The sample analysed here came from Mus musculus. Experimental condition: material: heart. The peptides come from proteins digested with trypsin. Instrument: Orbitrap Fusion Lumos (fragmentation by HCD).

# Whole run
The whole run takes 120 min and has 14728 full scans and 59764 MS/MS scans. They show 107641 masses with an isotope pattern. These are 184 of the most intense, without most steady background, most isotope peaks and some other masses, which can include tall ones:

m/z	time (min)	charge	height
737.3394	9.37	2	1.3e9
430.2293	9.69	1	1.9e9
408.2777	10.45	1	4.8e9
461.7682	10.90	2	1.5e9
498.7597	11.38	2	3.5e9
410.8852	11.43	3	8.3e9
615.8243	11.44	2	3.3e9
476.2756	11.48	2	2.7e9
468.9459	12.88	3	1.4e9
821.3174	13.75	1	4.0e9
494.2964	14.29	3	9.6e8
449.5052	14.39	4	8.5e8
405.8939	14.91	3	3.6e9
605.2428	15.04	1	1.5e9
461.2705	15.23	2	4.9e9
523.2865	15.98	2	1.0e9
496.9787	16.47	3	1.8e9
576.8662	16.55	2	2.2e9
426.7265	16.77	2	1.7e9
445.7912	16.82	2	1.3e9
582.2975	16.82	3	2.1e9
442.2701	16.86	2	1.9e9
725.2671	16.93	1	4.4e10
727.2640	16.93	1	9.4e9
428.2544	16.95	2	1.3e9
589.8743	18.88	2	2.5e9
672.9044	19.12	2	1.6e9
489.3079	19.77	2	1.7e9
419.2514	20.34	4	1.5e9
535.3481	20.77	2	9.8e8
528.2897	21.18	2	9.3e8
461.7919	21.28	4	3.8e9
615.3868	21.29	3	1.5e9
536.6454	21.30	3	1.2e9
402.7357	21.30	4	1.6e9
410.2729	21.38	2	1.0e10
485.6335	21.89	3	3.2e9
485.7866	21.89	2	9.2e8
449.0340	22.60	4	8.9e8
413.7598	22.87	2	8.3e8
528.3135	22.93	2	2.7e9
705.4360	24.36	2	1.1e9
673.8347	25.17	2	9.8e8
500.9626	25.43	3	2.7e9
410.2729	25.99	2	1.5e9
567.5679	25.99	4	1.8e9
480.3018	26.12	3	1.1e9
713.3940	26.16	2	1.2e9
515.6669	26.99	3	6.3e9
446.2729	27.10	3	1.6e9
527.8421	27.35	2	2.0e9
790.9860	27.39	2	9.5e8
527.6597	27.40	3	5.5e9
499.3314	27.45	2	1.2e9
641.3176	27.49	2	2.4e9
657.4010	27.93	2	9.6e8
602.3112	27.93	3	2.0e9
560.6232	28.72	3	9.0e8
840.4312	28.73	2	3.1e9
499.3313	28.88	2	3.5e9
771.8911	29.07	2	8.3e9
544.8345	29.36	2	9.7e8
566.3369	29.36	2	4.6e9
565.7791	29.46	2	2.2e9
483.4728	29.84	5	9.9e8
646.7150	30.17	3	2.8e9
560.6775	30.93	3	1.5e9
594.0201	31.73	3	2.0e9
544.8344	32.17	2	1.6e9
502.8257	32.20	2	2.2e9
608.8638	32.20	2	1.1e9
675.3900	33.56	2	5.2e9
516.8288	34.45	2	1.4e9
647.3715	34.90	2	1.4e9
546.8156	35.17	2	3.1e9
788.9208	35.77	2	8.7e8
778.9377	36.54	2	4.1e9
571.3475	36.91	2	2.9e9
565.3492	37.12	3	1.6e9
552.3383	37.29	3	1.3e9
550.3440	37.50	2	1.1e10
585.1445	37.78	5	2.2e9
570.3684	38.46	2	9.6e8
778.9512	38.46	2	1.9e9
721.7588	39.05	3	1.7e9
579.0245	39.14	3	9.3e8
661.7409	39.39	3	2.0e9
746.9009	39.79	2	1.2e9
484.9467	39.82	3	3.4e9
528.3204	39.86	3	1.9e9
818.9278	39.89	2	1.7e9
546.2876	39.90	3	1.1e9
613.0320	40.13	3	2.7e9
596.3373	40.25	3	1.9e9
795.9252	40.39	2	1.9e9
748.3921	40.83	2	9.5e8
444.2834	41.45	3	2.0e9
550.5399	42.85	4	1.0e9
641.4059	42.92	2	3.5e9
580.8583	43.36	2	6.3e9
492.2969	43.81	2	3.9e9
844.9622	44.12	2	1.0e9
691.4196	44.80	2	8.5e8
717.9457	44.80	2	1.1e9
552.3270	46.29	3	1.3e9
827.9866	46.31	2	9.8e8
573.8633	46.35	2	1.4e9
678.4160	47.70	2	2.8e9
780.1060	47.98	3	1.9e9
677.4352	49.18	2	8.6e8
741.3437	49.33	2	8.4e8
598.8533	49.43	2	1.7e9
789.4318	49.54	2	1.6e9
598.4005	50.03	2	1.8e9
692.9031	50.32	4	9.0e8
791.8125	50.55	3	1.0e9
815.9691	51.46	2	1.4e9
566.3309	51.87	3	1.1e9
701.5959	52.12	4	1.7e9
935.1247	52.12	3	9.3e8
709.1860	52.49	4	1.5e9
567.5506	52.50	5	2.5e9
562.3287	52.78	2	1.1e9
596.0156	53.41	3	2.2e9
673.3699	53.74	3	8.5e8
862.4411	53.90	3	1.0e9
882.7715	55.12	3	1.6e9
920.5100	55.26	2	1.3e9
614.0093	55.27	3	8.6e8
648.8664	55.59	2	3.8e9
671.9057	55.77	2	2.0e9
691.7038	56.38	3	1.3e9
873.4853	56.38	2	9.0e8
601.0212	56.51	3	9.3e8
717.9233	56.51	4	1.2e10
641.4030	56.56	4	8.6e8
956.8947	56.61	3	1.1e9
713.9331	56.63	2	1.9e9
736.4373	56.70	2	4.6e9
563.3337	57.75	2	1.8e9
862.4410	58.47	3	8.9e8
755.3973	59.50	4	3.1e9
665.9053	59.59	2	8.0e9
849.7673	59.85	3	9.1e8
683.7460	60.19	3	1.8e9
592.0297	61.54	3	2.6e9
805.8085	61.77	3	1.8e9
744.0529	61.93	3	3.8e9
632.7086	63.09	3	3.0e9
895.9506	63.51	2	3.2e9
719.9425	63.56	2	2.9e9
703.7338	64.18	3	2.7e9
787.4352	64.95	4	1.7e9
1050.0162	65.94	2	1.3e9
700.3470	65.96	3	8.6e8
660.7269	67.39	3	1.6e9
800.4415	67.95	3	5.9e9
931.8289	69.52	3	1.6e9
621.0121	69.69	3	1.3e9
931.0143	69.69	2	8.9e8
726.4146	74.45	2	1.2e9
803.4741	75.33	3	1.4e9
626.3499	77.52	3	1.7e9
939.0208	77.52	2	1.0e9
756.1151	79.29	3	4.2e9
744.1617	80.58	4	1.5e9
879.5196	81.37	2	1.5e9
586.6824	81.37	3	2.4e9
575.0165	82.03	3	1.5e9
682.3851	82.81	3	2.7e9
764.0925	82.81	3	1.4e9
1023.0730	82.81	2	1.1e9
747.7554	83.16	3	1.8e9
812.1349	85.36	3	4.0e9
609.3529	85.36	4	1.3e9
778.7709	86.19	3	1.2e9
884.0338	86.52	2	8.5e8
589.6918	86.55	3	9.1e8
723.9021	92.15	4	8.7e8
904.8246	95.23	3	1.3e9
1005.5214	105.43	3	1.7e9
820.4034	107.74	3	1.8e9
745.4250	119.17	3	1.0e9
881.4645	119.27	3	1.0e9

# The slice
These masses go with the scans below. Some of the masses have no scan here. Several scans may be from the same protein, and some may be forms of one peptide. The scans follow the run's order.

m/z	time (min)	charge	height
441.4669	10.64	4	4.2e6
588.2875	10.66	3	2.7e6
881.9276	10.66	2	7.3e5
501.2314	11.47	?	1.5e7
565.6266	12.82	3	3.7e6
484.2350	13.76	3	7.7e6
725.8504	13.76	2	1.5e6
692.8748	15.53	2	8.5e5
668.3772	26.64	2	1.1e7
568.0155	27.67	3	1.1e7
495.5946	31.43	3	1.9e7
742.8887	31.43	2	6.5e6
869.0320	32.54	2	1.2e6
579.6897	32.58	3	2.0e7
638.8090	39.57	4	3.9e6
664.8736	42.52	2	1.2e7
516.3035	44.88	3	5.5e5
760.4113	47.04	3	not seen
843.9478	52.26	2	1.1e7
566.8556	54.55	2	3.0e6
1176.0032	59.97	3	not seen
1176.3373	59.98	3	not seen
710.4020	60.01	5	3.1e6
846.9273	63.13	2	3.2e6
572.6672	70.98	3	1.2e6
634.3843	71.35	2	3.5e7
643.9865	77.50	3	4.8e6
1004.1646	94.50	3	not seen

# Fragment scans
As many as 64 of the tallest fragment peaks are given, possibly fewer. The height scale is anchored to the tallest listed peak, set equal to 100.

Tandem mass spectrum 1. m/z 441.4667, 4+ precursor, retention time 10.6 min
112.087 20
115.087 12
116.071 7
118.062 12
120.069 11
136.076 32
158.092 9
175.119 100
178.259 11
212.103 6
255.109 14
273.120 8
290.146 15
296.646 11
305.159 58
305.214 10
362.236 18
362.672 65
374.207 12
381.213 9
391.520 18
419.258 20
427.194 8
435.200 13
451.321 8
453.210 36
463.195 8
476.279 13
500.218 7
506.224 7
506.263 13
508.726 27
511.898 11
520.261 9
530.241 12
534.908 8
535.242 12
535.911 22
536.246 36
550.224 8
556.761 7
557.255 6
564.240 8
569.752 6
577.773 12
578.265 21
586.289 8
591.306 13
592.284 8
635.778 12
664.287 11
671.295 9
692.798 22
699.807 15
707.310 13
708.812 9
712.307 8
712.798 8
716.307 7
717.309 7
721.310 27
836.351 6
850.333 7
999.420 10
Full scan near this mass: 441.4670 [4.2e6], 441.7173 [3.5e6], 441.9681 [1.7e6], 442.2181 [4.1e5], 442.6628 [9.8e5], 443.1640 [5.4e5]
Shortlist:
1. [+304.2071]-GGGDRYEDRYDR - 0.99
From: Eukaryotic translation initiation factor 4B (Eif4b, Q8BGD9)
Peak assignments:
112.087 20 Imm-R-NH3
115.087 12 none
116.071 7 none
118.062 12 none
120.069 11 none
136.076 32 Imm-Y
158.092 9 y1-NH3
175.119 100 y1
178.259 11 none
212.103 6 none
255.109 14 none
273.120 8 y2-NH3
290.146 15 y2
296.646 11 y4-NH3²⁺
305.159 58 y4²⁺
305.214 10 tag ion
362.236 18 b1
362.672 65 y5²⁺
374.207 12 b5²⁺
381.213 9 none
391.520 18 y8³⁺
419.258 20 b2
427.194 8 y6²⁺
435.200 13 y3-H2O
451.321 8 none
453.210 36 y3
463.195 8 none
476.279 13 b3
500.218 7 y7-NH3²⁺
506.224 7 none
506.263 13 none
508.726 27 y7²⁺
511.898 11 none
520.261 9 b7²⁺
530.241 12 none
534.908 8 none
535.242 12 none
535.911 22 none
536.246 36 none
550.224 8 internal-DRYD
556.761 7 none
557.255 6 none
564.240 8 internal-DRYE
569.752 6 none
577.773 12 b8²⁺
578.265 21 y8-NH3²⁺
586.289 8 none
591.306 13 b4
592.284 8 y4-NH3
635.778 12 y9-NH3²⁺
664.287 11 y10-NH3²⁺
671.295 9 none
692.798 22 y11-NH3²⁺
699.807 15 none
707.310 13 y5-NH3
708.812 9 none
712.307 8 none
712.798 8 none
716.307 7 none
717.309 7 none
721.310 27 none
836.351 6 y6-NH3
850.333 7 none
999.420 10 y7-NH3

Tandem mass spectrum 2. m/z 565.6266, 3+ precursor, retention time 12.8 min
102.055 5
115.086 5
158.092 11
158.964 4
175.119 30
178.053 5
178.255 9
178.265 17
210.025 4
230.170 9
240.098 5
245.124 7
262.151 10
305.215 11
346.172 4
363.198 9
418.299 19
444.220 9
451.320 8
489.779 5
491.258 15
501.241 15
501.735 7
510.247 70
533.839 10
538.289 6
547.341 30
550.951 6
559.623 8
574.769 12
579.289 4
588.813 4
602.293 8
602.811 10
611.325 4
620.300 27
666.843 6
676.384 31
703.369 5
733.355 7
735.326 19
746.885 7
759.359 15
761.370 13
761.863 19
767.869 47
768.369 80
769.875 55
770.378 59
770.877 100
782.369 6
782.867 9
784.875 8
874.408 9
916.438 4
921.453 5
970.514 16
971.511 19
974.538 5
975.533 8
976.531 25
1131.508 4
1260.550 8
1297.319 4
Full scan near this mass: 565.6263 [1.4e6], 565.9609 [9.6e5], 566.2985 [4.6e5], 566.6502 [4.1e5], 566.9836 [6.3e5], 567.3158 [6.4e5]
Shortlist:
1. [+304.2071]-LEEQRDEQTSR - 0.99
From: Unconventional myosin-XVIIIa (Myo18a, Q9JMH9)
Peak assignments:
102.055 5 Imm-E
115.086 5 none
158.092 11 y1-NH3
158.964 4 none
175.119 30 y1
178.053 5 none
178.255 9 none
178.265 17 none
210.025 4 none
230.170 9 none
240.098 5 none
245.124 7 y2-NH3
262.151 10 y2
305.215 11 tag ion
346.172 4 y3-NH3
363.198 9 y3
418.299 19 b1
444.220 9 none
451.320 8 none
489.779 5 none
491.258 15 y4
501.241 15 y8-H2O²⁺
501.735 7 y8-NH3²⁺
510.247 70 y8²⁺
533.839 10 none
538.289 6 b6²⁺
547.341 30 b2
550.951 6 none
559.623 8 precursor-H2O³⁺
574.769 12 y9²⁺
579.289 4 none
588.813 4 none
602.293 8 y5-H2O
602.811 10 b7²⁺
611.325 4 none
620.300 27 y5
666.843 6 b8²⁺
676.384 31 b3
703.369 5 none
733.355 7 none
735.326 19 y6
746.885 7 none
759.359 15 none
761.370 13 none
761.863 19 none
767.869 47 none
768.369 80 none
769.875 55 none
770.378 59 none
770.877 100 none
782.369 6 none
782.867 9 none
784.875 8 none
874.408 9 y7-NH3
916.438 4 none
921.453 5 none
970.514 16 none
971.511 19 none
974.538 5 none
975.533 8 none
976.531 25 none
1131.508 4 y9-NH3
1260.550 8 y10-NH3
1297.319 4 none

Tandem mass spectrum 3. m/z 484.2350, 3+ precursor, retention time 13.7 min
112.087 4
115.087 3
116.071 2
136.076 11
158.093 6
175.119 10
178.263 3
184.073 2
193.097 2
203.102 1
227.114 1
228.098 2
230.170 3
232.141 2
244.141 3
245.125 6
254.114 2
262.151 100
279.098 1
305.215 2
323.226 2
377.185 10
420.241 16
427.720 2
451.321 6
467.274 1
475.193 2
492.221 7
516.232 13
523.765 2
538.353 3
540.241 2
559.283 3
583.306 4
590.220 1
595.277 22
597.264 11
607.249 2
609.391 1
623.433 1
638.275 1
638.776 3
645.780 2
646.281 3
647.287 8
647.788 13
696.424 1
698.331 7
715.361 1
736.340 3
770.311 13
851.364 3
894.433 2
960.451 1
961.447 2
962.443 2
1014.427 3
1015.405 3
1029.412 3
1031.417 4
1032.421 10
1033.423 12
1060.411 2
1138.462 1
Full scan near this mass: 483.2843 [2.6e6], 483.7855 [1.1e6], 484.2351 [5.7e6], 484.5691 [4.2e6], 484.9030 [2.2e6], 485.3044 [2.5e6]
Shortlist:
1. [+304.2071]-DYDRGYDSR - 0.99
From: Eukaryotic translation initiation factor 4B (Eif4b, Q8BGD9)
Peak assignments:
112.087 4 Imm-R-NH3
115.087 3 none
116.071 2 none
136.076 11 Imm-Y
158.093 6 y1-NH3
175.119 10 y1
178.263 3 none
184.073 2 none
193.097 2 none
203.102 1 none
227.114 1 none
228.098 2 none
230.170 3 none
232.141 2 none
244.141 3 y2-H2O
245.125 6 y2-NH3
254.114 2 none
262.151 100 y2
279.098 1 internal-YD
305.215 2 tag ion
323.226 2 none
377.185 10 none
420.241 16 b1
427.720 2 b4²⁺
451.321 6 none
467.274 1 none
475.193 2 none
492.221 7 internal-YDRG
516.232 13 y8²⁺
523.765 2 none
538.353 3 none
540.241 2 y4
559.283 3 none
583.306 4 b2
590.220 1 none
595.277 22 b7²⁺
597.264 11 y5
607.249 2 none
609.391 1 none
623.433 1 none
638.275 1 none
638.776 3 none
645.780 2 none
646.281 3 none
647.287 8 none
647.788 13 none
696.424 1 none
698.331 7 b3
715.361 1 none
736.340 3 y6-NH3
770.311 13 none
851.364 3 y7-NH3
894.433 2 b5-NH3
960.451 1 none
961.447 2 none
962.443 2 none
1014.427 3 y8-NH3
1015.405 3 none
1029.412 3 none
1031.417 4 none
1032.421 10 none
1033.423 12 none
1060.411 2 none
1138.462 1 none

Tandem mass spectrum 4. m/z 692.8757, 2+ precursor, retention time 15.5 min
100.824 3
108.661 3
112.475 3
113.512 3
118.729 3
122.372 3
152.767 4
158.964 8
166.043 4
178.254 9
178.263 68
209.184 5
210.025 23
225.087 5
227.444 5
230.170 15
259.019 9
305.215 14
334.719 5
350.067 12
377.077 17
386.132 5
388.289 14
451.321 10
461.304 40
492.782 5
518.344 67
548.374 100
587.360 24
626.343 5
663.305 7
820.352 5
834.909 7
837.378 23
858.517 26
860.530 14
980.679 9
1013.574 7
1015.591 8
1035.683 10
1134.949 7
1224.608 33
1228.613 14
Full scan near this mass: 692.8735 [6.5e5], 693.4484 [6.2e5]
Shortlist: unassigned

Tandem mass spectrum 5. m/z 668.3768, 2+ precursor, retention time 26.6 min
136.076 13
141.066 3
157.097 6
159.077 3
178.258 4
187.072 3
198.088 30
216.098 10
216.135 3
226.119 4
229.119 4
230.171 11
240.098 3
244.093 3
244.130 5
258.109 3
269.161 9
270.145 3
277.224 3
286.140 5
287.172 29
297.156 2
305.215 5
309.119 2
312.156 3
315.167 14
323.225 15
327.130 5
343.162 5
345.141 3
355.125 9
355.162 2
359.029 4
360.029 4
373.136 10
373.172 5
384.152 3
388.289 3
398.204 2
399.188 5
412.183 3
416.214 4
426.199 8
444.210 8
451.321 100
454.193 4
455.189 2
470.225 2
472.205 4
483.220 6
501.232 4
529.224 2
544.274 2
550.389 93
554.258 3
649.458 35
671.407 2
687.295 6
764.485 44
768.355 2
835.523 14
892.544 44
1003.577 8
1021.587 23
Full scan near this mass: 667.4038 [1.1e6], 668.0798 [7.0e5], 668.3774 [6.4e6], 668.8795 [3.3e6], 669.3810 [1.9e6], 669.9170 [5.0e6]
Shortlist:
1. ASGVEGADVVK[+304.2071] - 0.99
From: Hexokinase-1 (Hk1, P17710)
Peak assignments:
136.076 13 none
141.066 3 b2-H2O
157.097 6 internal-GV
159.077 3 b2
178.258 4 none
187.072 3 internal-EG
198.088 30 b3-H2O
216.098 10 b3
216.135 3 none
226.119 4 internal-SGV-H2O
229.119 4 internal-VE
230.171 11 none
240.098 3 internal-EGA-H2O
244.093 3 internal-GAD
244.130 5 internal-SGV
258.109 3 internal-EGA
269.161 9 none
270.145 3 none
277.224 3 none
286.140 5 internal-GVE
287.172 29 a4
297.156 2 b4-H2O
305.215 5 tag ion
309.119 2 none
312.156 3 none
315.167 14 b4
323.225 15 none
327.130 5 none
343.162 5 internal-GVEG
345.141 3 none
355.125 9 none
355.162 2 none
359.029 4 none
360.029 4 none
373.136 10 internal-EGAD
373.172 5 internal-SGVE
384.152 3 none
388.289 3 none
398.204 2 none
399.188 5 none
412.183 3 none
416.214 4 a5
426.199 8 b5-H2O
444.210 8 b5
451.321 100 y1
454.193 4 none
455.189 2 none
470.225 2 none
472.205 4 none
483.220 6 b6-H2O
501.232 4 b6
529.224 2 none
544.274 2 none
550.389 93 y2
554.258 3 b7-H2O
649.458 35 y3
671.407 2 none
687.295 6 b8
764.485 44 y4
768.355 2 b9-H2O
835.523 14 y5
892.544 44 y6
1003.577 8 y7-H2O
1021.587 23 y7

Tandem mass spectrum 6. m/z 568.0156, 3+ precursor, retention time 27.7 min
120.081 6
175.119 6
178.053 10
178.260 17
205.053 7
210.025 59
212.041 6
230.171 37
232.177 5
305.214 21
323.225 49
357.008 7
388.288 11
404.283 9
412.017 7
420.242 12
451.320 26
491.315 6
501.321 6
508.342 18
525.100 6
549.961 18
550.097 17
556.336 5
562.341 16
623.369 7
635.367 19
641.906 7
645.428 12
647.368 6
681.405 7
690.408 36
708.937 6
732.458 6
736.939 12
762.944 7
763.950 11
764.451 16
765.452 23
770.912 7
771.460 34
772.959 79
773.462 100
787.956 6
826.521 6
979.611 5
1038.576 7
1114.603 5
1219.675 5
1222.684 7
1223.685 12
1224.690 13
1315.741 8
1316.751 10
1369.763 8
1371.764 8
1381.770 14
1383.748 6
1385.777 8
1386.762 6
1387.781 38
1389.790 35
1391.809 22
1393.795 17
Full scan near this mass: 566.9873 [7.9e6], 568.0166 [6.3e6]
Shortlist:
1. [+304.2071]-DLNK[+304.2071]DGK[+304.2071] - 0.90
From: Reticulocalbin-1 (Rcn1, Q05186) (or a close relative)
Peak assignments:
120.081 6 none
175.119 6 none
178.053 10 none
178.260 17 none
205.053 7 none
210.025 59 none
212.041 6 none
230.171 37 none
232.177 5 none
305.214 21 tag ion
323.225 49 none
357.008 7 none
388.288 11 none
404.283 9 none
412.017 7 none
420.242 12 b1
451.320 26 y1
491.315 6 y2-NH3
501.321 6 none
508.342 18 y2
525.100 6 none
549.961 18 none
550.097 17 none
556.336 5 none
562.341 16 precursor-NH3³⁺
623.369 7 y3
635.367 19 none
641.906 7 y6²⁺
645.428 12 none
647.368 6 b3
681.405 7 none
690.408 36 none
708.937 6 none
732.458 6 none
736.939 12 none
762.944 7 none
763.950 11 none
764.451 16 none
765.452 23 none
770.912 7 none
771.460 34 none
772.959 79 none
773.462 100 none
787.956 6 none
826.521 6 none
979.611 5 none
1038.576 7 none
1114.603 5 none
1219.675 5 none
1222.684 7 none
1223.685 12 none
1224.690 13 none
1315.741 8 none
1316.751 10 none
1369.763 8 none
1371.764 8 none
1381.770 14 none
1383.748 6 none
1385.777 8 none
1386.762 6 none
1387.781 38 none
1389.790 35 none
1391.809 22 none
1393.795 17 none

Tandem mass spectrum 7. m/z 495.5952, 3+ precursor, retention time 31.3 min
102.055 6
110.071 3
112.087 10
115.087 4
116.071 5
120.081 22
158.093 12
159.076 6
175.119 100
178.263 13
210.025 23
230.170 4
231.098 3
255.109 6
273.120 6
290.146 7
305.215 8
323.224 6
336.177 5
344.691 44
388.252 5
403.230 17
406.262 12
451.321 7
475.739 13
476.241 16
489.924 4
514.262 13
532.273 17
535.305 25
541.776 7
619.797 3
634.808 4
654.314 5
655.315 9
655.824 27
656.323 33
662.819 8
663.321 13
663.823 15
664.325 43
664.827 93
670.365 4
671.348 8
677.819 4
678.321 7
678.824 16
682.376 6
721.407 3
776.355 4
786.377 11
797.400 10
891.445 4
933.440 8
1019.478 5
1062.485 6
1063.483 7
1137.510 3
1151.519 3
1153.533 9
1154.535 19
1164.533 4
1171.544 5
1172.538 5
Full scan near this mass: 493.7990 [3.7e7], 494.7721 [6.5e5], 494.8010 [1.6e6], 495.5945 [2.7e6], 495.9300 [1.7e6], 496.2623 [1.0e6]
Shortlist:
1. [+304.2071]-TEFDRELDR - 0.99
From: Hexokinase-1 (Hk1, P17710)
Peak assignments:
102.055 6 Imm-E
110.071 3 none
112.087 10 Imm-R-NH3
115.087 4 none
116.071 5 none
120.081 22 Imm-F
158.093 12 y1-NH3
159.076 6 none
175.119 100 y1
178.263 13 none
210.025 23 none
230.170 4 none
231.098 3 none
255.109 6 none
273.120 6 y2-NH3
290.146 7 y2
305.215 8 tag ion
323.224 6 none
336.177 5 y5-NH3²⁺
344.691 44 y5²⁺
388.252 5 none
403.230 17 y3
406.262 12 b1
451.321 7 none
475.739 13 y7²⁺
476.241 16 y7²⁺+i
489.924 4 none
514.262 13 y4-H2O
532.273 17 y4
535.305 25 b2
541.776 7 b6²⁺
619.797 3 none
634.808 4 none
654.314 5 none
655.315 9 none
655.824 27 none
656.323 33 none
662.819 8 none
663.321 13 none
663.823 15 none
664.325 43 none
664.827 93 none
670.365 4 y5-H2O
671.348 8 y5-NH3
677.819 4 none
678.321 7 none
678.824 16 none
682.376 6 b3
721.407 3 none
776.355 4 none
786.377 11 y6-NH3
797.400 10 b4
891.445 4 none
933.440 8 y7-NH3
1019.478 5 none
1062.485 6 y8-NH3
1063.483 7 y8-NH3+i
1137.510 3 none
1151.519 3 none
1153.533 9 none
1154.535 19 none
1164.533 4 none
1171.544 5 none
1172.538 5 none

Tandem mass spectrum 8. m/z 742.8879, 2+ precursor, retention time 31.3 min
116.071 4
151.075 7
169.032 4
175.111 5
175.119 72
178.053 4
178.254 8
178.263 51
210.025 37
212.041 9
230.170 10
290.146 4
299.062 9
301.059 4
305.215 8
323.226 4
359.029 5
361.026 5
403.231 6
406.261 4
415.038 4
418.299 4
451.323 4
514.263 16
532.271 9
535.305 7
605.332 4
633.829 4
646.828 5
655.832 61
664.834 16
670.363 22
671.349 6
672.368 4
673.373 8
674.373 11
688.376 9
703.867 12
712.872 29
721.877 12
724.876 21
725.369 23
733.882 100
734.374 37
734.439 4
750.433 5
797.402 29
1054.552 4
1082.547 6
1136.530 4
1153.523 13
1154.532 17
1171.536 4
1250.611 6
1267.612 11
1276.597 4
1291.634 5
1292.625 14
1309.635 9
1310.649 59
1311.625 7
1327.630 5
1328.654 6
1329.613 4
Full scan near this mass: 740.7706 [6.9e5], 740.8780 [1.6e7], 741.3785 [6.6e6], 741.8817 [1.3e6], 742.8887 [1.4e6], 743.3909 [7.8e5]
The same neutral mass as scan 7, in a different charge state and at about the same time. Recurring here: scan 7's b1, b2, b4, y1, y2, y3 and y4.
Shortlist:
1. [+304.2071]-TEFDRELDR - 0.99
From: Hexokinase-1 (Hk1, P17710)
Peak assignments:
116.071 4 none
151.075 7 none
169.032 4 none
175.111 5 none
175.119 72 y1
178.053 4 none
178.254 8 none
178.263 51 none
210.025 37 none
212.041 9 none
230.170 10 none
290.146 4 y2
299.062 9 none
301.059 4 none
305.215 8 tag ion
323.226 4 none
359.029 5 none
361.026 5 none
403.231 6 y3
406.261 4 b1
415.038 4 none
418.299 4 none
451.323 4 none
514.263 16 y4-H2O
532.271 9 y4
535.305 7 b2
605.332 4 none
633.829 4 none
646.828 5 b8-H2O²⁺
655.832 61 b8²⁺
664.834 16 none
670.363 22 y5-H2O
671.349 6 y5-NH3
672.368 4 none
673.373 8 none
674.373 11 none
688.376 9 y5
703.867 12 none
712.872 29 none
721.877 12 none
724.876 21 none
725.369 23 none
733.882 100 precursor-H2O²⁺
734.374 37 precursor-NH3²⁺
734.439 4 none
750.433 5 none
797.402 29 b4
1054.552 4 a6
1082.547 6 b6
1136.530 4 none
1153.523 13 none
1154.532 17 none
1171.536 4 none
1250.611 6 none
1267.612 11 none
1276.597 4 none
1291.634 5 none
1292.625 14 b8-H2O
1309.635 9 none
1310.649 59 b8
1311.625 7 none
1327.630 5 none
1328.654 6 none
1329.613 4 none

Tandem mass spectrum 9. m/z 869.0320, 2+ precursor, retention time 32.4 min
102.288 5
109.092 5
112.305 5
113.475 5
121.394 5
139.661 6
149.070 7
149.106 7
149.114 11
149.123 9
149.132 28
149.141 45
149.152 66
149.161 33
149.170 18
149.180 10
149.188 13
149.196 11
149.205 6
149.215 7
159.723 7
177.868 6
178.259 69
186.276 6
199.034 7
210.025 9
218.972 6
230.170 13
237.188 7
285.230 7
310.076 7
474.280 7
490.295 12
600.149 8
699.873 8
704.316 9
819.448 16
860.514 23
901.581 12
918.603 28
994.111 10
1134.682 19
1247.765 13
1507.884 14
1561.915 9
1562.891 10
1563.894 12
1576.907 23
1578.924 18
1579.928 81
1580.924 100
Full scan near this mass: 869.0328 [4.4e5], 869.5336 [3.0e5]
Shortlist:
1. [+304.2071]-GQISEPLK[+304.2071]TR - 0.90
From: Hexokinase-1 (Hk1, P17710)
Peak assignments:
102.288 5 none
109.092 5 none
112.305 5 none
113.475 5 none
121.394 5 none
139.661 6 none
149.070 7 none
149.106 7 none
149.114 11 none
149.123 9 none
149.132 28 none
149.141 45 none
149.152 66 none
149.161 33 none
149.170 18 none
149.180 10 none
149.188 13 none
149.196 11 none
149.205 6 none
149.215 7 none
159.723 7 none
177.868 6 none
178.259 69 none
186.276 6 none
199.034 7 none
210.025 9 none
218.972 6 none
230.170 13 none
237.188 7 none
285.230 7 none
310.076 7 none
474.280 7 none
490.295 12 b2
600.149 8 none
699.873 8 none
704.316 9 none
819.448 16 b5
860.514 23 precursor-NH3²⁺
901.581 12 y5-NH3
918.603 28 y5
994.111 10 none
1134.682 19 y7
1247.765 13 y8
1507.884 14 none
1561.915 9 none
1562.891 10 none
1563.894 12 none
1576.907 23 none
1578.924 18 none
1579.928 81 none
1580.924 100 none

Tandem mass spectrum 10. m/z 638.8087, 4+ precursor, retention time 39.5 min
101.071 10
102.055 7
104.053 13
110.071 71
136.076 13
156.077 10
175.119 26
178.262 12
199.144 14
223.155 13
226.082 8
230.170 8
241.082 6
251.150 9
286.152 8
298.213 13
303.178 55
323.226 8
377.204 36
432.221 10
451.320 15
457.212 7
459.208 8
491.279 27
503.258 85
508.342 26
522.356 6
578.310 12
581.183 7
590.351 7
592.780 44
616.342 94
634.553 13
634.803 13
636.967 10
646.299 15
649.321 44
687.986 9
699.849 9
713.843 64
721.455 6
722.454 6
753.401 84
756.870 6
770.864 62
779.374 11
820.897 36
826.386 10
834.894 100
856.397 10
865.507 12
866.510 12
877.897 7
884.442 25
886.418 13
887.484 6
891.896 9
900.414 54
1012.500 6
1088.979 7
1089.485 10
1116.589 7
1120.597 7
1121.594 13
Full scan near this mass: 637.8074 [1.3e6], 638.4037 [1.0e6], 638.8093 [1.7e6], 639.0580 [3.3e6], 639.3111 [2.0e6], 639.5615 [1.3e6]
Shortlist:
1. [+304.2071]-ADSYDRGDLENQMHIAEQR - 0.99
From: E3 ubiquitin-protein ligase ARIH2 (Arih2, Q9Z1K6)
Peak assignments:
101.071 10 Imm-Q
102.055 7 Imm-E
104.053 13 Imm-M
110.071 71 Imm-H
136.076 13 Imm-Y
156.077 10 none
175.119 26 y1
178.262 12 none
199.144 14 none
223.155 13 internal-HI-CO
226.082 8 none
230.170 8 none
241.082 6 none
251.150 9 internal-HI
286.152 8 y2-NH3
298.213 13 none
303.178 55 y2
323.226 8 none
377.204 36 y6²⁺
432.221 10 y3
451.320 15 none
457.212 7 none
459.208 8 none
491.279 27 b2
503.258 85 y4
508.342 26 none
522.356 6 none
578.310 12 b3
581.183 7 none
590.351 7 none
592.780 44 b8²⁺
616.342 94 y5
634.553 13 precursor-NH3⁴⁺
634.803 13 precursor-NH3⁴⁺+i
636.967 10 none
646.299 15 b14³⁺
649.321 44 b9²⁺
687.986 9 y17³⁺
699.849 9 none
713.843 64 b10²⁺
721.455 6 none
722.454 6 none
753.401 84 y6
756.870 6 none
770.864 62 b11²⁺
779.374 11 none
820.897 36 none
826.386 10 b12-NH3²⁺
834.894 100 b12²⁺
856.397 10 b5
865.507 12 none
866.510 12 none
877.897 7 none
884.442 25 y7
886.418 13 none
887.484 6 none
891.896 9 b13-NH3²⁺
900.414 54 b13²⁺
1012.500 6 b6
1088.979 7 y18²⁺
1089.485 10 y18²⁺+i
1116.589 7 none
1120.597 7 none
1121.594 13 none

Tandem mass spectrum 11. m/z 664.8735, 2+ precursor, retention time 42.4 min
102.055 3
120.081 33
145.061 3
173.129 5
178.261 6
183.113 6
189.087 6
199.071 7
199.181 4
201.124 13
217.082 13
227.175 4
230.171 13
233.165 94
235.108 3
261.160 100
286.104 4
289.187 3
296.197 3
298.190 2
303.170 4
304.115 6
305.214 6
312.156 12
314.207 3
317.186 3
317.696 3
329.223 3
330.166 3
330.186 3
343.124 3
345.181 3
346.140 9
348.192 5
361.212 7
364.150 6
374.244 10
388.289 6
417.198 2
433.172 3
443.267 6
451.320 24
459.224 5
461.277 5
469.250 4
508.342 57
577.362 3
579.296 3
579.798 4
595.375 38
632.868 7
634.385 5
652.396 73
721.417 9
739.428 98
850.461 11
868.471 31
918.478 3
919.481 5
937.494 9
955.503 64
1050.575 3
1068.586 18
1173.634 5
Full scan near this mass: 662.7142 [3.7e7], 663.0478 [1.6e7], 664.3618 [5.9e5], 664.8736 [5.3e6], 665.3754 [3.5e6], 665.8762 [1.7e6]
Shortlist:
1. FLLSESGSGK[+304.2071] - 0.99
From: Hexokinase-1 (Hk1, P17710)
Peak assignments:
102.055 3 Imm-E
120.081 33 Imm-F
145.061 3 internal-SG
173.129 5 internal-LS-CO
178.261 6 none
183.113 6 internal-LS-H2O
189.087 6 internal-SE-CO
199.071 7 internal-SE-H2O
199.181 4 internal-LL-CO
201.124 13 internal-LS
217.082 13 internal-SE
227.175 4 internal-LL
230.171 13 none
233.165 94 a2
235.108 3 none
261.160 100 b2
286.104 4 internal-SES-H2O
289.187 3 none
296.197 3 internal-LLS-H2O
298.190 2 none
303.170 4 none
304.115 6 internal-SES
305.214 6 tag ion
312.156 12 internal-LSE-H2O
314.207 3 internal-LLS
317.186 3 none
317.696 3 none
329.223 3 none
330.166 3 internal-LSE
330.186 3 none
343.124 3 none
345.181 3 none
346.140 9 none
348.192 5 none
361.212 7 y5-H2O²⁺
364.150 6 none
374.244 10 b3
388.289 6 none
417.198 2 internal-LSES
433.172 3 none
443.267 6 b4-H2O
451.320 24 y1
459.224 5 none
461.277 5 b4
469.250 4 y7-H2O²⁺
508.342 57 y2
577.362 3 y3-H2O
579.296 3 none
579.798 4 none
595.375 38 y3
632.868 7 none
634.385 5 y4-H2O
652.396 73 y4
721.417 9 y5-H2O
739.428 98 y5
850.461 11 y6-H2O
868.471 31 y6
918.478 3 none
919.481 5 none
937.494 9 y7-H2O
955.503 64 y7
1050.575 3 y8-H2O
1068.586 18 y8
1173.634 5 none

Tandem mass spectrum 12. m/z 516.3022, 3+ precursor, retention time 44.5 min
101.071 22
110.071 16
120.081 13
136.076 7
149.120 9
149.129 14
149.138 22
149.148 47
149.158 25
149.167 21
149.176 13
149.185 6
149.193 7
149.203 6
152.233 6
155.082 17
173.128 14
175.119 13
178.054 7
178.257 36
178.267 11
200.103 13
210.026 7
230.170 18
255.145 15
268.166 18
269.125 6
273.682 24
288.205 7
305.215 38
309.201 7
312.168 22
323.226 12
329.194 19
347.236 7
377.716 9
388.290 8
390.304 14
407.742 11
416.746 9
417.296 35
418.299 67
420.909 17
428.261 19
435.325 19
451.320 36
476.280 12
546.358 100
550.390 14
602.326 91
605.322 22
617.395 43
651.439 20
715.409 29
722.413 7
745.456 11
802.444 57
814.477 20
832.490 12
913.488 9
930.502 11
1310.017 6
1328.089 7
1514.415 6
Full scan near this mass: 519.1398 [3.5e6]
Shortlist:
1. [+304.2071]-LQAQSLSSVGPR - 0.99
From: U4/U6.U5 tri-snRNP-associated protein 1 (Sart1, Q9Z315)
Peak assignments:
101.071 22 Imm-Q
110.071 16 none
120.081 13 none
136.076 7 none
149.120 9 none
149.129 14 none
149.138 22 none
149.148 47 none
149.158 25 none
149.167 21 none
149.176 13 none
149.185 6 none
149.193 7 none
149.203 6 none
152.233 6 none
155.082 17 internal-GP
173.128 14 none
175.119 13 y1
178.054 7 none
178.257 36 none
178.267 11 none
200.103 13 internal-QA
210.026 7 none
230.170 18 none
255.145 15 y2-NH3
268.166 18 none
269.125 6 none
273.682 24 none
288.205 7 none
305.215 38 tag ion
309.201 7 none
312.168 22 y3-NH3
323.226 12 none
329.194 19 y3
347.236 7 none
377.716 9 none
388.290 8 none
390.304 14 a1
407.742 11 none
416.746 9 none
417.296 35 none
418.299 67 b1
420.909 17 none
428.261 19 y4
435.325 19 none
451.320 36 none
476.280 12 none
546.358 100 b2
550.390 14 none
602.326 91 y6
605.322 22 none
617.395 43 b3
651.439 20 none
715.409 29 y7
722.413 7 none
745.456 11 b4
802.444 57 y8
814.477 20 b5-H2O
832.490 12 b5
913.488 9 none
930.502 11 y9
1310.017 6 none
1328.089 7 none
1514.415 6 none

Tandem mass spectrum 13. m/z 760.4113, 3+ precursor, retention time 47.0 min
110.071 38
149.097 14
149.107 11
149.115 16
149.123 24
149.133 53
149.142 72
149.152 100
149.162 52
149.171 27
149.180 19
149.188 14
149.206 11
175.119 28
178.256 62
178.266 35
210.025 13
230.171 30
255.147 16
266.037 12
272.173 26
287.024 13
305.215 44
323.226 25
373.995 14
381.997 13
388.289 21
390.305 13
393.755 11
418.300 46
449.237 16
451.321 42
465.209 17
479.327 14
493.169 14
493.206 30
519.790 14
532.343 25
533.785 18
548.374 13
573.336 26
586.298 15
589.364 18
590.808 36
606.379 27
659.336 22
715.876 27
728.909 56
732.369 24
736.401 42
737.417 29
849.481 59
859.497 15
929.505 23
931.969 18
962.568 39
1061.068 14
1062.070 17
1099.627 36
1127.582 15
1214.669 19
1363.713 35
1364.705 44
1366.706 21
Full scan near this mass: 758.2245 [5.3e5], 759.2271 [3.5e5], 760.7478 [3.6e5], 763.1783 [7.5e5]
Shortlist:
1. [+304.2071]-LNGPQDHNHLLYSTIPR - 0.99
From: Catenin delta-1 (Ctnnd1, P30999)
Peak assignments:
110.071 38 Imm-H
149.097 14 none
149.107 11 none
149.115 16 none
149.123 24 none
149.133 53 none
149.142 72 none
149.152 100 none
149.162 52 none
149.171 27 none
149.180 19 none
149.188 14 none
149.206 11 none
175.119 28 y1
178.256 62 none
178.266 35 none
210.025 13 none
230.171 30 none
255.147 16 y2-NH3
266.037 12 none
272.173 26 y2
287.024 13 none
305.215 44 tag ion
323.226 25 none
373.995 14 none
381.997 13 none
388.289 21 none
390.305 13 a1
393.755 11 none
418.300 46 b1
449.237 16 none
451.321 42 none
465.209 17 none
479.327 14 none
493.169 14 none
493.206 30 none
519.790 14 none
532.343 25 b2
533.785 18 b7²⁺
548.374 13 none
573.336 26 y5
586.298 15 none
589.364 18 b3
590.808 36 b8²⁺
606.379 27 none
659.336 22 b9²⁺
715.876 27 b10²⁺
728.909 56 none
732.369 24 none
736.401 42 y6
737.417 29 none
849.481 59 y7
859.497 15 none
929.505 23 b6
931.969 18 none
962.568 39 y8
1061.068 14 none
1062.070 17 none
1099.627 36 y9
1127.582 15 none
1214.669 19 none
1363.713 35 none
1364.705 44 none
1366.706 21 none
Likely co-fragmented peptide: [+304.2071]-SLTMVEDNEDDDEDGEELLHHHR, 4+, precursor 760.60. Ions: 449.237 (y3), 586.298 (y4), 606.379 (b3), 737.417 (b4)

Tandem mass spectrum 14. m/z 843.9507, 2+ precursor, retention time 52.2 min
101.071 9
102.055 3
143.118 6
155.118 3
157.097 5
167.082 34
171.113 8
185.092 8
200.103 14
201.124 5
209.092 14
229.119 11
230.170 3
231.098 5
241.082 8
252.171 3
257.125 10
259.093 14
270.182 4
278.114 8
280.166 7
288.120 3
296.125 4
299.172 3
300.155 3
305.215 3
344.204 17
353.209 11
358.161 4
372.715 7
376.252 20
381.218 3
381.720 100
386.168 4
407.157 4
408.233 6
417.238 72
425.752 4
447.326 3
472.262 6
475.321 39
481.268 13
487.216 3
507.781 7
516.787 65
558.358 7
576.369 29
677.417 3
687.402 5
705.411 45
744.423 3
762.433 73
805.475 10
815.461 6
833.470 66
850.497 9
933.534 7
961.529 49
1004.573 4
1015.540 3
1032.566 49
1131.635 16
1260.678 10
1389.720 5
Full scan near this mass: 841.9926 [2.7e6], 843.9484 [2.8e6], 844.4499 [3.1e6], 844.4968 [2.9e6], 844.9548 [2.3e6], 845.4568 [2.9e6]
Shortlist: not identified

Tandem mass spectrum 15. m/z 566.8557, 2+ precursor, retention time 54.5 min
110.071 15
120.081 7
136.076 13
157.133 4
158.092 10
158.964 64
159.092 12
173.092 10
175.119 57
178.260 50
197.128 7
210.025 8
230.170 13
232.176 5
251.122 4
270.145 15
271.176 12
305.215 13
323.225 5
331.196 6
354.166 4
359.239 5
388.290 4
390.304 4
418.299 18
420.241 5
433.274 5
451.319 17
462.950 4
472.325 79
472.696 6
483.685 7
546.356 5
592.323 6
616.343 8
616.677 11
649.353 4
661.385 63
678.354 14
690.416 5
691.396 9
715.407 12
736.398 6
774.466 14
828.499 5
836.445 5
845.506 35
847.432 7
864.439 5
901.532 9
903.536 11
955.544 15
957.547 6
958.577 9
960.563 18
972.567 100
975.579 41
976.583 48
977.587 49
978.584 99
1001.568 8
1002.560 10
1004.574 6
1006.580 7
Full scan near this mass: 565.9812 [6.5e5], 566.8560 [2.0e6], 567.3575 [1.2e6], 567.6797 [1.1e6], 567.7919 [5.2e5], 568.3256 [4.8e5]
Shortlist:
1. [+304.2071]-IQDLAIR - 0.99
From: Unconventional myosin-XVIIIa (Myo18a, Q9JMH9)
Peak assignments:
110.071 15 none
120.081 7 none
136.076 13 none
157.133 4 none
158.092 10 y1-NH3
158.964 64 none
159.092 12 none
173.092 10 none
175.119 57 y1
178.260 50 none
197.128 7 none
210.025 8 none
230.170 13 none
232.176 5 none
251.122 4 none
270.145 15 none
271.176 12 y2-NH3
305.215 13 tag ion
323.225 5 none
331.196 6 none
354.166 4 none
359.239 5 y3
388.290 4 none
390.304 4 a1
418.299 18 b1
420.241 5 none
433.274 5 none
451.319 17 none
462.950 4 none
472.325 79 y4
472.696 6 none
483.685 7 none
546.356 5 b2
592.323 6 none
616.343 8 none
616.677 11 none
649.353 4 none
661.385 63 b3
678.354 14 none
690.416 5 none
691.396 9 none
715.407 12 y6
736.398 6 none
774.466 14 b4
828.499 5 none
836.445 5 none
845.506 35 b5
847.432 7 none
864.439 5 none
901.532 9 none
903.536 11 none
955.544 15 none
957.547 6 none
958.577 9 b6
960.563 18 none
972.567 100 none
975.579 41 none
976.583 48 none
977.587 49 none
978.584 99 none
1001.568 8 none
1002.560 10 none
1004.574 6 none
1006.580 7 none

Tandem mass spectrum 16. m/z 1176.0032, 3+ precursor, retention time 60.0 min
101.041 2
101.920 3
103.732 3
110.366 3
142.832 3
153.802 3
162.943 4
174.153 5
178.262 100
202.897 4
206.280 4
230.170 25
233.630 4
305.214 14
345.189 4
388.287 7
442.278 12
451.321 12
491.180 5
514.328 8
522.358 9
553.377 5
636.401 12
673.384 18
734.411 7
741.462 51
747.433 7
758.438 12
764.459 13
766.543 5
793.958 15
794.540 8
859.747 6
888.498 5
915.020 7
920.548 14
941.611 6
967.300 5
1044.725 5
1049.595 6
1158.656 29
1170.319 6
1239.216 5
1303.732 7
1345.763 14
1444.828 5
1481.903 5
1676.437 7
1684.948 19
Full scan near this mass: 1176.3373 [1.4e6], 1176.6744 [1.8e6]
Shortlist:
1. [+304.2071]-GK[+304.2071]FTTSDVAAIETDK[+304.2071]EGVQNAK[+304.2071] - 0.99
From: Hexokinase-1 (Hk1, P17710)
Peak assignments:
101.041 2 none
101.920 3 none
103.732 3 none
110.366 3 none
142.832 3 none
153.802 3 none
162.943 4 none
174.153 5 none
178.262 100 none
202.897 4 none
206.280 4 none
230.170 25 none
233.630 4 none
305.214 14 tag ion
345.189 4 none
388.287 7 none
442.278 12 none
451.321 12 y1
491.180 5 none
514.328 8 none
522.358 9 y2
553.377 5 none
636.401 12 y3
673.384 18 b7²⁺
734.411 7 none
741.462 51 none
747.433 7 y4-NH3
758.438 12 b9²⁺
764.459 13 y4
766.543 5 a2
793.958 15 b10²⁺
794.540 8 b2
859.747 6 none
888.498 5 none
915.020 7 b12²⁺
920.548 14 y6
941.611 6 b3
967.300 5 none
1044.725 5 none
1049.595 6 y7
1158.656 29 none
1170.319 6 precursor-NH3³⁺
1239.216 5 b15²⁺
1303.732 7 b16²⁺
1345.763 14 b7
1444.828 5 b8
1481.903 5 y8
1676.437 7 none
1684.948 19 none

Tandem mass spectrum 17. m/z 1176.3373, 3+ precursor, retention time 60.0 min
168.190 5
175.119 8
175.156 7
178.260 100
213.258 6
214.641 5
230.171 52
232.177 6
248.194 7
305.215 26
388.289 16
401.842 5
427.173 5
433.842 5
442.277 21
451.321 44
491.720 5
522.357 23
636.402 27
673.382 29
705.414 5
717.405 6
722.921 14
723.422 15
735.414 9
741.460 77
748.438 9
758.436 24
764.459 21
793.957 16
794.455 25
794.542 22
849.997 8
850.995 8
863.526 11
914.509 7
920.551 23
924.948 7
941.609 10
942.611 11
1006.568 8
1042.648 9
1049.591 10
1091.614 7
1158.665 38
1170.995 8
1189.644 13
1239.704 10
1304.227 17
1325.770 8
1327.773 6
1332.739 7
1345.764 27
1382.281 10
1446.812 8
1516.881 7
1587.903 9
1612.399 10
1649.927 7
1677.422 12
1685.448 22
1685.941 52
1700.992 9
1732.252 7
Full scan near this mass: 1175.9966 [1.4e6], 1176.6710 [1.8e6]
Shortlist:
1. [+304.2071]-GK[+304.2071]FTTSDVAAIETDK[+304.2071]EGVQNAK[+304.2071] selected as M+1 - 0.99
From: Hexokinase-1 (Hk1, P17710)
Peak assignments:
168.190 5 none
175.119 8 none
175.156 7 none
178.260 100 none
213.258 6 none
214.641 5 none
230.171 52 none
232.177 6 none
248.194 7 none
305.215 26 tag ion
388.289 16 none
401.842 5 none
427.173 5 none
433.842 5 none
442.277 21 none
451.321 44 y1
491.720 5 none
522.357 23 y2
636.402 27 y3
673.382 29 b7²⁺
705.414 5 none
717.405 6 none
722.921 14 b8²⁺
723.422 15 b8²⁺+i
735.414 9 none
741.460 77 y8²⁺
748.438 9 none
758.436 24 b9²⁺
764.459 21 y4
793.957 16 b10²⁺
794.455 25 b10²⁺+i
794.542 22 b2
849.997 8 none
850.995 8 none
863.526 11 y5
914.509 7 none
920.551 23 y6
924.948 7 none
941.609 10 b3
942.611 11 b3+i
1006.568 8 none
1042.648 9 b4
1049.591 10 y7
1091.614 7 none
1158.665 38 none
1170.995 8 none
1189.644 13 none
1239.704 10 none
1304.227 17 none
1325.770 8 none
1327.773 6 none
1332.739 7 none
1345.764 27 b7
1382.281 10 none
1446.812 8 none
1516.881 7 none
1587.903 9 none
1612.399 10 none
1649.927 7 none
1677.422 12 none
1685.448 22 none
1685.941 52 none
1700.992 9 none
1732.252 7 none

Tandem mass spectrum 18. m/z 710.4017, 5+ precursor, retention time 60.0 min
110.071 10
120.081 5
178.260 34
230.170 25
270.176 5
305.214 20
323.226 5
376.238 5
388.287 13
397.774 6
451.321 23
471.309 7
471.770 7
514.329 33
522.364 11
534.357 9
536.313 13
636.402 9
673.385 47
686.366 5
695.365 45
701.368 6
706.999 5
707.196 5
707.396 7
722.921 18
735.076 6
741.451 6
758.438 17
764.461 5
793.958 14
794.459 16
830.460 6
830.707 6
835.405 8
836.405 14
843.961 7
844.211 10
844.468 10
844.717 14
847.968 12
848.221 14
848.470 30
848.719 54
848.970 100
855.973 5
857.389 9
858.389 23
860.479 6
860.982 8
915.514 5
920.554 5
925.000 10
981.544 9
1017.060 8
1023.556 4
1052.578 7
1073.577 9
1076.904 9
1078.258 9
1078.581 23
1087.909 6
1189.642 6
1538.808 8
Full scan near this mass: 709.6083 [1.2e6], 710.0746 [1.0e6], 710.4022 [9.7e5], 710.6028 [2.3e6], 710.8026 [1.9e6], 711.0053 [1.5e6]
Against scan 16, the neutral mass is about 21.98 Da heavier. Recurring here: that scan's b7²⁺, b9²⁺, b10²⁺, y1, y2, y3, y4 and y6.
Shortlist:
1. [+304.2071]-GK[+304.2071]FTTSDVAAIETDK[+304.2071]EGVQNAK[+304.2071] + a sodium ion in place of a proton (+21.982 Da) (site open) - 0.90
From: Hexokinase-1 (Hk1, P17710)
Peak assignments:
110.071 10 none
120.081 5 Imm-F
178.260 34 none
230.170 25 none
270.176 5 none
305.214 20 tag ion
323.226 5 none
376.238 5 none
388.287 13 none
397.774 6 b2²⁺
451.321 23 y1
471.309 7 b3²⁺
471.770 7 none
514.329 33 none
522.364 11 y2
534.357 9 none
536.313 13 none
636.402 9 y3
673.385 47 b7²⁺
686.366 5 none
695.365 45 none
701.368 6 none
706.999 5 precursor-NH3⁵⁺
707.196 5 precursor-NH3⁵⁺+i
707.396 7 precursor-NH3⁵⁺+2i
722.921 18 b8²⁺
735.076 6 y15³⁺
741.451 6 none
758.438 17 b9²⁺
764.461 5 y4
793.958 14 b10²⁺
794.459 16 b10²⁺+i
830.460 6 none
830.707 6 none
835.405 8 none
836.405 14 none
843.961 7 none
844.211 10 none
844.468 10 none
844.717 14 none
847.968 12 none
848.221 14 none
848.470 30 none
848.719 54 none
848.970 100 none
855.973 5 none
857.389 9 none
858.389 23 none
860.479 6 y10²⁺
860.982 8 y10²⁺+i
915.514 5 none
920.554 5 y6
925.000 10 y11²⁺
981.544 9 y12²⁺
1017.060 8 y13²⁺
1023.556 4 none
1052.578 7 y14²⁺
1073.577 9 none
1076.904 9 none
1078.258 9 none
1078.581 23 none
1087.909 6 none
1189.642 6 none
1538.808 8 none

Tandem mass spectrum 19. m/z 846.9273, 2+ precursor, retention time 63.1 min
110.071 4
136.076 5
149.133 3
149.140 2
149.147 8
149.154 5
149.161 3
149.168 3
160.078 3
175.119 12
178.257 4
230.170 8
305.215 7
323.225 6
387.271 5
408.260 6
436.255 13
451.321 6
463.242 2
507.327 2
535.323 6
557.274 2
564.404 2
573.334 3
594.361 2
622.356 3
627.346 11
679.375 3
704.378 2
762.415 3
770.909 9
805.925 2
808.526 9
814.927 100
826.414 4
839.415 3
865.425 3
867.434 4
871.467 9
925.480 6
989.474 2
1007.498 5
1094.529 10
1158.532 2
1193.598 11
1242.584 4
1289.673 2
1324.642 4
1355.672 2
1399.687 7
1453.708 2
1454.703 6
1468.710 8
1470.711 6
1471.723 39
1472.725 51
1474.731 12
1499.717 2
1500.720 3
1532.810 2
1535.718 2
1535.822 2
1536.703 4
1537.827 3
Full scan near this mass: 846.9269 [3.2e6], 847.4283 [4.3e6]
Shortlist:
1. [+304.2071]-MVSGM[+15.9949]YMGELVR - 0.99
From: Hexokinase-1 (Hk1, P17710)
Peak assignments:
110.071 4 none
136.076 5 Imm-Y
149.133 3 none
149.140 2 none
149.147 8 none
149.154 5 none
149.161 3 none
149.168 3 none
160.078 3 none
175.119 12 y1
178.257 4 none
230.170 8 none
305.215 7 tag ion
323.225 6 none
387.271 5 y3
408.260 6 a1
436.255 13 b1
451.321 6 none
463.242 2 none
507.327 2 a2
535.323 6 b2
557.274 2 none
564.404 2 none
573.334 3 y5
594.361 2 a3
622.356 3 b3
627.346 11 none
679.375 3 b4
704.378 2 y6
762.415 3 b5-CH4SO
770.909 9 none
805.925 2 none
808.526 9 none
814.927 100 precursor-CH4SO²⁺
826.414 4 b5
839.415 3 none
865.425 3 none
867.434 4 y7
871.467 9 none
925.480 6 b6-CH4SO
989.474 2 b6
1007.498 5 y9-CH4SO
1094.529 10 y10-CH4SO
1158.532 2 y10
1193.598 11 y11-CH4SO
1242.584 4 b9-CH4SO
1289.673 2 none
1324.642 4 none
1355.672 2 b10-CH4SO
1399.687 7 none
1453.708 2 none
1454.703 6 none
1468.710 8 none
1470.711 6 none
1471.723 39 none
1472.725 51 none
1474.731 12 none
1499.717 2 none
1500.720 3 b11-H2O
1532.810 2 none
1535.718 2 none
1535.822 2 none
1536.703 4 none
1537.827 3 none

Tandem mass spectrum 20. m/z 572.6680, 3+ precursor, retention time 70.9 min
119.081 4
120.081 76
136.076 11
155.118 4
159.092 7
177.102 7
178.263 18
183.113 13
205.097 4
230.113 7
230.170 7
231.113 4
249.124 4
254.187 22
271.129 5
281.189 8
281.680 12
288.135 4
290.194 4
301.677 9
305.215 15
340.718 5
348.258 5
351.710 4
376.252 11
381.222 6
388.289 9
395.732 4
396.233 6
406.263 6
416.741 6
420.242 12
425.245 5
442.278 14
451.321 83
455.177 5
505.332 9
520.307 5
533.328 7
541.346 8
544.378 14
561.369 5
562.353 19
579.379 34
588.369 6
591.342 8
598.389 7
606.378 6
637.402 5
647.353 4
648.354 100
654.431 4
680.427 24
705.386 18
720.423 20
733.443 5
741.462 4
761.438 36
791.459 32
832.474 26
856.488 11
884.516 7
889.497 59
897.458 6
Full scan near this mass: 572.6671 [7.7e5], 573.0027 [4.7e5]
Shortlist:
1. [+304.2071]-DLDIAGFTQK[+304.2071] - 0.99
From: Unconventional myosin-XVIIIa (Myo18a, Q9JMH9)
Peak assignments:
119.081 4 none
120.081 76 Imm-F
136.076 11 none
155.118 4 none
159.092 7 none
177.102 7 internal-GF-CO
178.263 18 none
183.113 13 none
205.097 4 internal-GF
230.113 7 internal-TQ
230.170 7 none
231.113 4 internal-FT-H2O
249.124 4 internal-FT
254.187 22 none
271.129 5 none
281.189 8 none
281.680 12 y2-NH3²⁺
288.135 4 none
290.194 4 y2²⁺
301.677 9 none
305.215 15 tag ion
340.718 5 y3²⁺
348.258 5 none
351.710 4 none
376.252 11 none
381.222 6 none
388.289 9 none
395.732 4 none
396.233 6 none
406.263 6 none
416.741 6 none
420.242 12 b1
425.245 5 none
442.278 14 none
451.321 83 y1
455.177 5 none
505.332 9 a2
520.307 5 none
533.328 7 b2
541.346 8 none
544.378 14 none
561.369 5 y2-H2O
562.353 19 y2-NH3
579.379 34 y2
588.369 6 none
591.342 8 none
598.389 7 none
606.378 6 none
637.402 5 none
647.353 4 none
648.354 100 b3
654.431 4 none
680.427 24 y3
705.386 18 none
720.423 20 none
733.443 5 a4
741.462 4 none
761.438 36 b4
791.459 32 none
832.474 26 b5
856.488 11 none
884.516 7 y5
889.497 59 b6
897.458 6 none

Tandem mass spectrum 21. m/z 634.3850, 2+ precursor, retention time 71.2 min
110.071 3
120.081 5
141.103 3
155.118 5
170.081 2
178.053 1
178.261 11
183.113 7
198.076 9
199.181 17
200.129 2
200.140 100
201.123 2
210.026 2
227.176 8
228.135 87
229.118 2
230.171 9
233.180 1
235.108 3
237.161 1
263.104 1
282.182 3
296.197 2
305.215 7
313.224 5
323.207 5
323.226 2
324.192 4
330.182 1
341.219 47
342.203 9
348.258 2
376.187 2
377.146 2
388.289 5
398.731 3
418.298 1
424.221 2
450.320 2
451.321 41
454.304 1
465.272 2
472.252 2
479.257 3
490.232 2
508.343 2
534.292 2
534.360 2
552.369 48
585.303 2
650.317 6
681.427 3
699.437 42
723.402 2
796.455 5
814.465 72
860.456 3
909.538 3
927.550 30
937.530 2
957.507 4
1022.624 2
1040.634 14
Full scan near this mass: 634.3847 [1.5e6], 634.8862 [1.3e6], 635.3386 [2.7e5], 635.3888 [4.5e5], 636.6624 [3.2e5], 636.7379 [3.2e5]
Shortlist:
1. NILIDFTK[+304.2071] - 0.99
From: Hexokinase-1 (Hk1, P17710) (or a close relative)
Peak assignments:
110.071 3 none
120.081 5 Imm-F
141.103 3 none
155.118 5 none
170.081 2 none
178.053 1 none
178.261 11 none
183.113 7 none
198.076 9 none
199.181 17 internal-IL-CO
200.129 2 none
200.140 100 a2
201.123 2 internal-ID-CO
210.026 2 none
227.176 8 internal-IL
228.135 87 b2
229.118 2 internal-ID
230.171 9 none
233.180 1 none
235.108 3 internal-DF-CO
237.161 1 none
263.104 1 internal-DF
282.182 3 none
296.197 2 none
305.215 7 tag ion
313.224 5 a3
323.207 5 b3-H2O
323.226 2 none
324.192 4 b3-NH3
330.182 1 none
341.219 47 b3
342.203 9 internal-LID
348.258 2 none
376.187 2 internal-IDF
377.146 2 none
388.289 5 none
398.731 3 y4-H2O²⁺
418.298 1 none
424.221 2 none
450.320 2 none
451.321 41 y1
454.304 1 b4
465.272 2 none
472.252 2 none
479.257 3 none
490.232 2 none
508.343 2 none
534.292 2 none
534.360 2 y2-H2O
552.369 48 y2
585.303 2 none
650.317 6 none
681.427 3 y3-H2O
699.437 42 y3
723.402 2 none
796.455 5 y4-H2O
814.465 72 y4
860.456 3 none
909.538 3 y5-H2O
927.550 30 y5
937.530 2 none
957.507 4 none
1022.624 2 y6-H2O
1040.634 14 y6

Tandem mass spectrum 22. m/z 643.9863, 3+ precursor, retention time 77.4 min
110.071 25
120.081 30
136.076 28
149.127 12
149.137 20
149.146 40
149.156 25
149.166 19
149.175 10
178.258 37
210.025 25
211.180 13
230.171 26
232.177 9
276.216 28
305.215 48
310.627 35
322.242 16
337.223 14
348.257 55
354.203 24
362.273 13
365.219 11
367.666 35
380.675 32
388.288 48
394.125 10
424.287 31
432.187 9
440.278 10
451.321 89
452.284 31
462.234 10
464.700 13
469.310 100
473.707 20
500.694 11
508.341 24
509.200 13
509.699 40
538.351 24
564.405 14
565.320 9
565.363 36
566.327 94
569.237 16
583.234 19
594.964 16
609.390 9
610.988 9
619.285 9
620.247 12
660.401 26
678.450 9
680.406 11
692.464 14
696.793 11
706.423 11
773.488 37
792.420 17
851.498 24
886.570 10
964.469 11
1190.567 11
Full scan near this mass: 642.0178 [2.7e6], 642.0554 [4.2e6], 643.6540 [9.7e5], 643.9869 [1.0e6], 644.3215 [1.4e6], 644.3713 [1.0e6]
Shortlist: unassigned

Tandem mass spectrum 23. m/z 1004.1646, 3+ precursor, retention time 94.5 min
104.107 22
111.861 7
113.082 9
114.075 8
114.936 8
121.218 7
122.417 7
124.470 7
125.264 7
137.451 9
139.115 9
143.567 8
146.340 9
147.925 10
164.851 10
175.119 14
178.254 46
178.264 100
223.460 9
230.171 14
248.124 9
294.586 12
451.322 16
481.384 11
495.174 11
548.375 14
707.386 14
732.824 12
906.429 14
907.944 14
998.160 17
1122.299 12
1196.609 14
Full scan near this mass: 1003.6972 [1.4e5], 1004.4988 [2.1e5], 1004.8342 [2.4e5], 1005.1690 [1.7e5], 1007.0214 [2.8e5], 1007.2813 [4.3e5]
Shortlist: no reliable match

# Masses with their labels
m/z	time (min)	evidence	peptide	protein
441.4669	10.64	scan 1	[+304.2071]-GGGDRYEDRYDR	Eif4b
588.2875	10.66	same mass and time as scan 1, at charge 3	[+304.2071]-GGGDRYEDRYDR	Eif4b
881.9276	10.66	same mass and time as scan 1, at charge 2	[+304.2071]-GGGDRYEDRYDR	Eif4b
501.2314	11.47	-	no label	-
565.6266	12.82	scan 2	[+304.2071]-LEEQRDEQTSR	Myo18a
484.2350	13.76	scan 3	[+304.2071]-DYDRGYDSR	Eif4b
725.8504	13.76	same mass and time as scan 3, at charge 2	[+304.2071]-DYDRGYDSR	Eif4b
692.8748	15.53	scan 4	no label	-
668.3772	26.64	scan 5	ASGVEGADVVK[+304.2071]	Hk1
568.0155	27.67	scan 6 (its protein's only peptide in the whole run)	[+304.2071]-DLNK[+304.2071]DGK[+304.2071]	Rcn1 (or a close relative) (rests on one peptide)
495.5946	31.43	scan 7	[+304.2071]-TEFDRELDR	Hk1
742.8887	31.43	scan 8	[+304.2071]-TEFDRELDR	Hk1
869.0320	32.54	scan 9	[+304.2071]-GQISEPLK[+304.2071]TR	Hk1
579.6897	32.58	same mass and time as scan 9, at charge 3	[+304.2071]-GQISEPLK[+304.2071]TR	Hk1
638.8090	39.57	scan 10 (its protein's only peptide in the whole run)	[+304.2071]-ADSYDRGDLENQMHIAEQR	Arih2 (rests on one peptide)
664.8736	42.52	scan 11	FLLSESGSGK[+304.2071]	Hk1
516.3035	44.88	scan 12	[+304.2071]-LQAQSLSSVGPR	Sart1
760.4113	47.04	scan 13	[+304.2071]-LNGPQDHNHLLYSTIPR	Ctnnd1
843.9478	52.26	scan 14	no label	-
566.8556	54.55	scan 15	[+304.2071]-IQDLAIR	Myo18a
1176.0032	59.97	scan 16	[+304.2071]-GK[+304.2071]FTTSDVAAIETDK[+304.2071]EGVQNAK[+304.2071]	Hk1
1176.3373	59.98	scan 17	[+304.2071]-GK[+304.2071]FTTSDVAAIETDK[+304.2071]EGVQNAK[+304.2071] selected as M+1	Hk1
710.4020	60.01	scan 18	[+304.2071]-GK[+304.2071]FTTSDVAAIETDK[+304.2071]EGVQNAK[+304.2071] plus a sodium ion in place of a proton (+21.982 Da), site not determined	Hk1
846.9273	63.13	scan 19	[+304.2071]-MVSGM[+15.9949]YMGELVR	Hk1
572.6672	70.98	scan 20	[+304.2071]-DLDIAGFTQK[+304.2071]	Myo18a
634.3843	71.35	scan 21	NILIDFTK[+304.2071]	Hk1 (or a close relative)
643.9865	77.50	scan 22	no label	-
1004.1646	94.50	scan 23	no label	-

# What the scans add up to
- Scans 1 and 3: 2 peptides of Eukaryotic translation initiation factor 4B (Eif4b, Q8BGD9). These scans cover residues 265-273 and 293-304 of its 611 residues.
- Scans 2, 15 and 20: 3 peptides of Unconventional myosin-XVIIIa (Myo18a, Q9JMH9). These scans cover residues 1176-1186, 1209-1215 and 1502-1511 of its 2050 residues.
- Scans 5, 7, 8, 9, 11, 16, 17, 18, 19 and 21: 7 peptides of Hexokinase-1 (Hk1, P17710). These scans cover residues 233-243, 331-339, 352-363, 388-409, 498-507, 812-819 and 826-835 of its 974 residues. 1 of the peptides could also come from a close relative.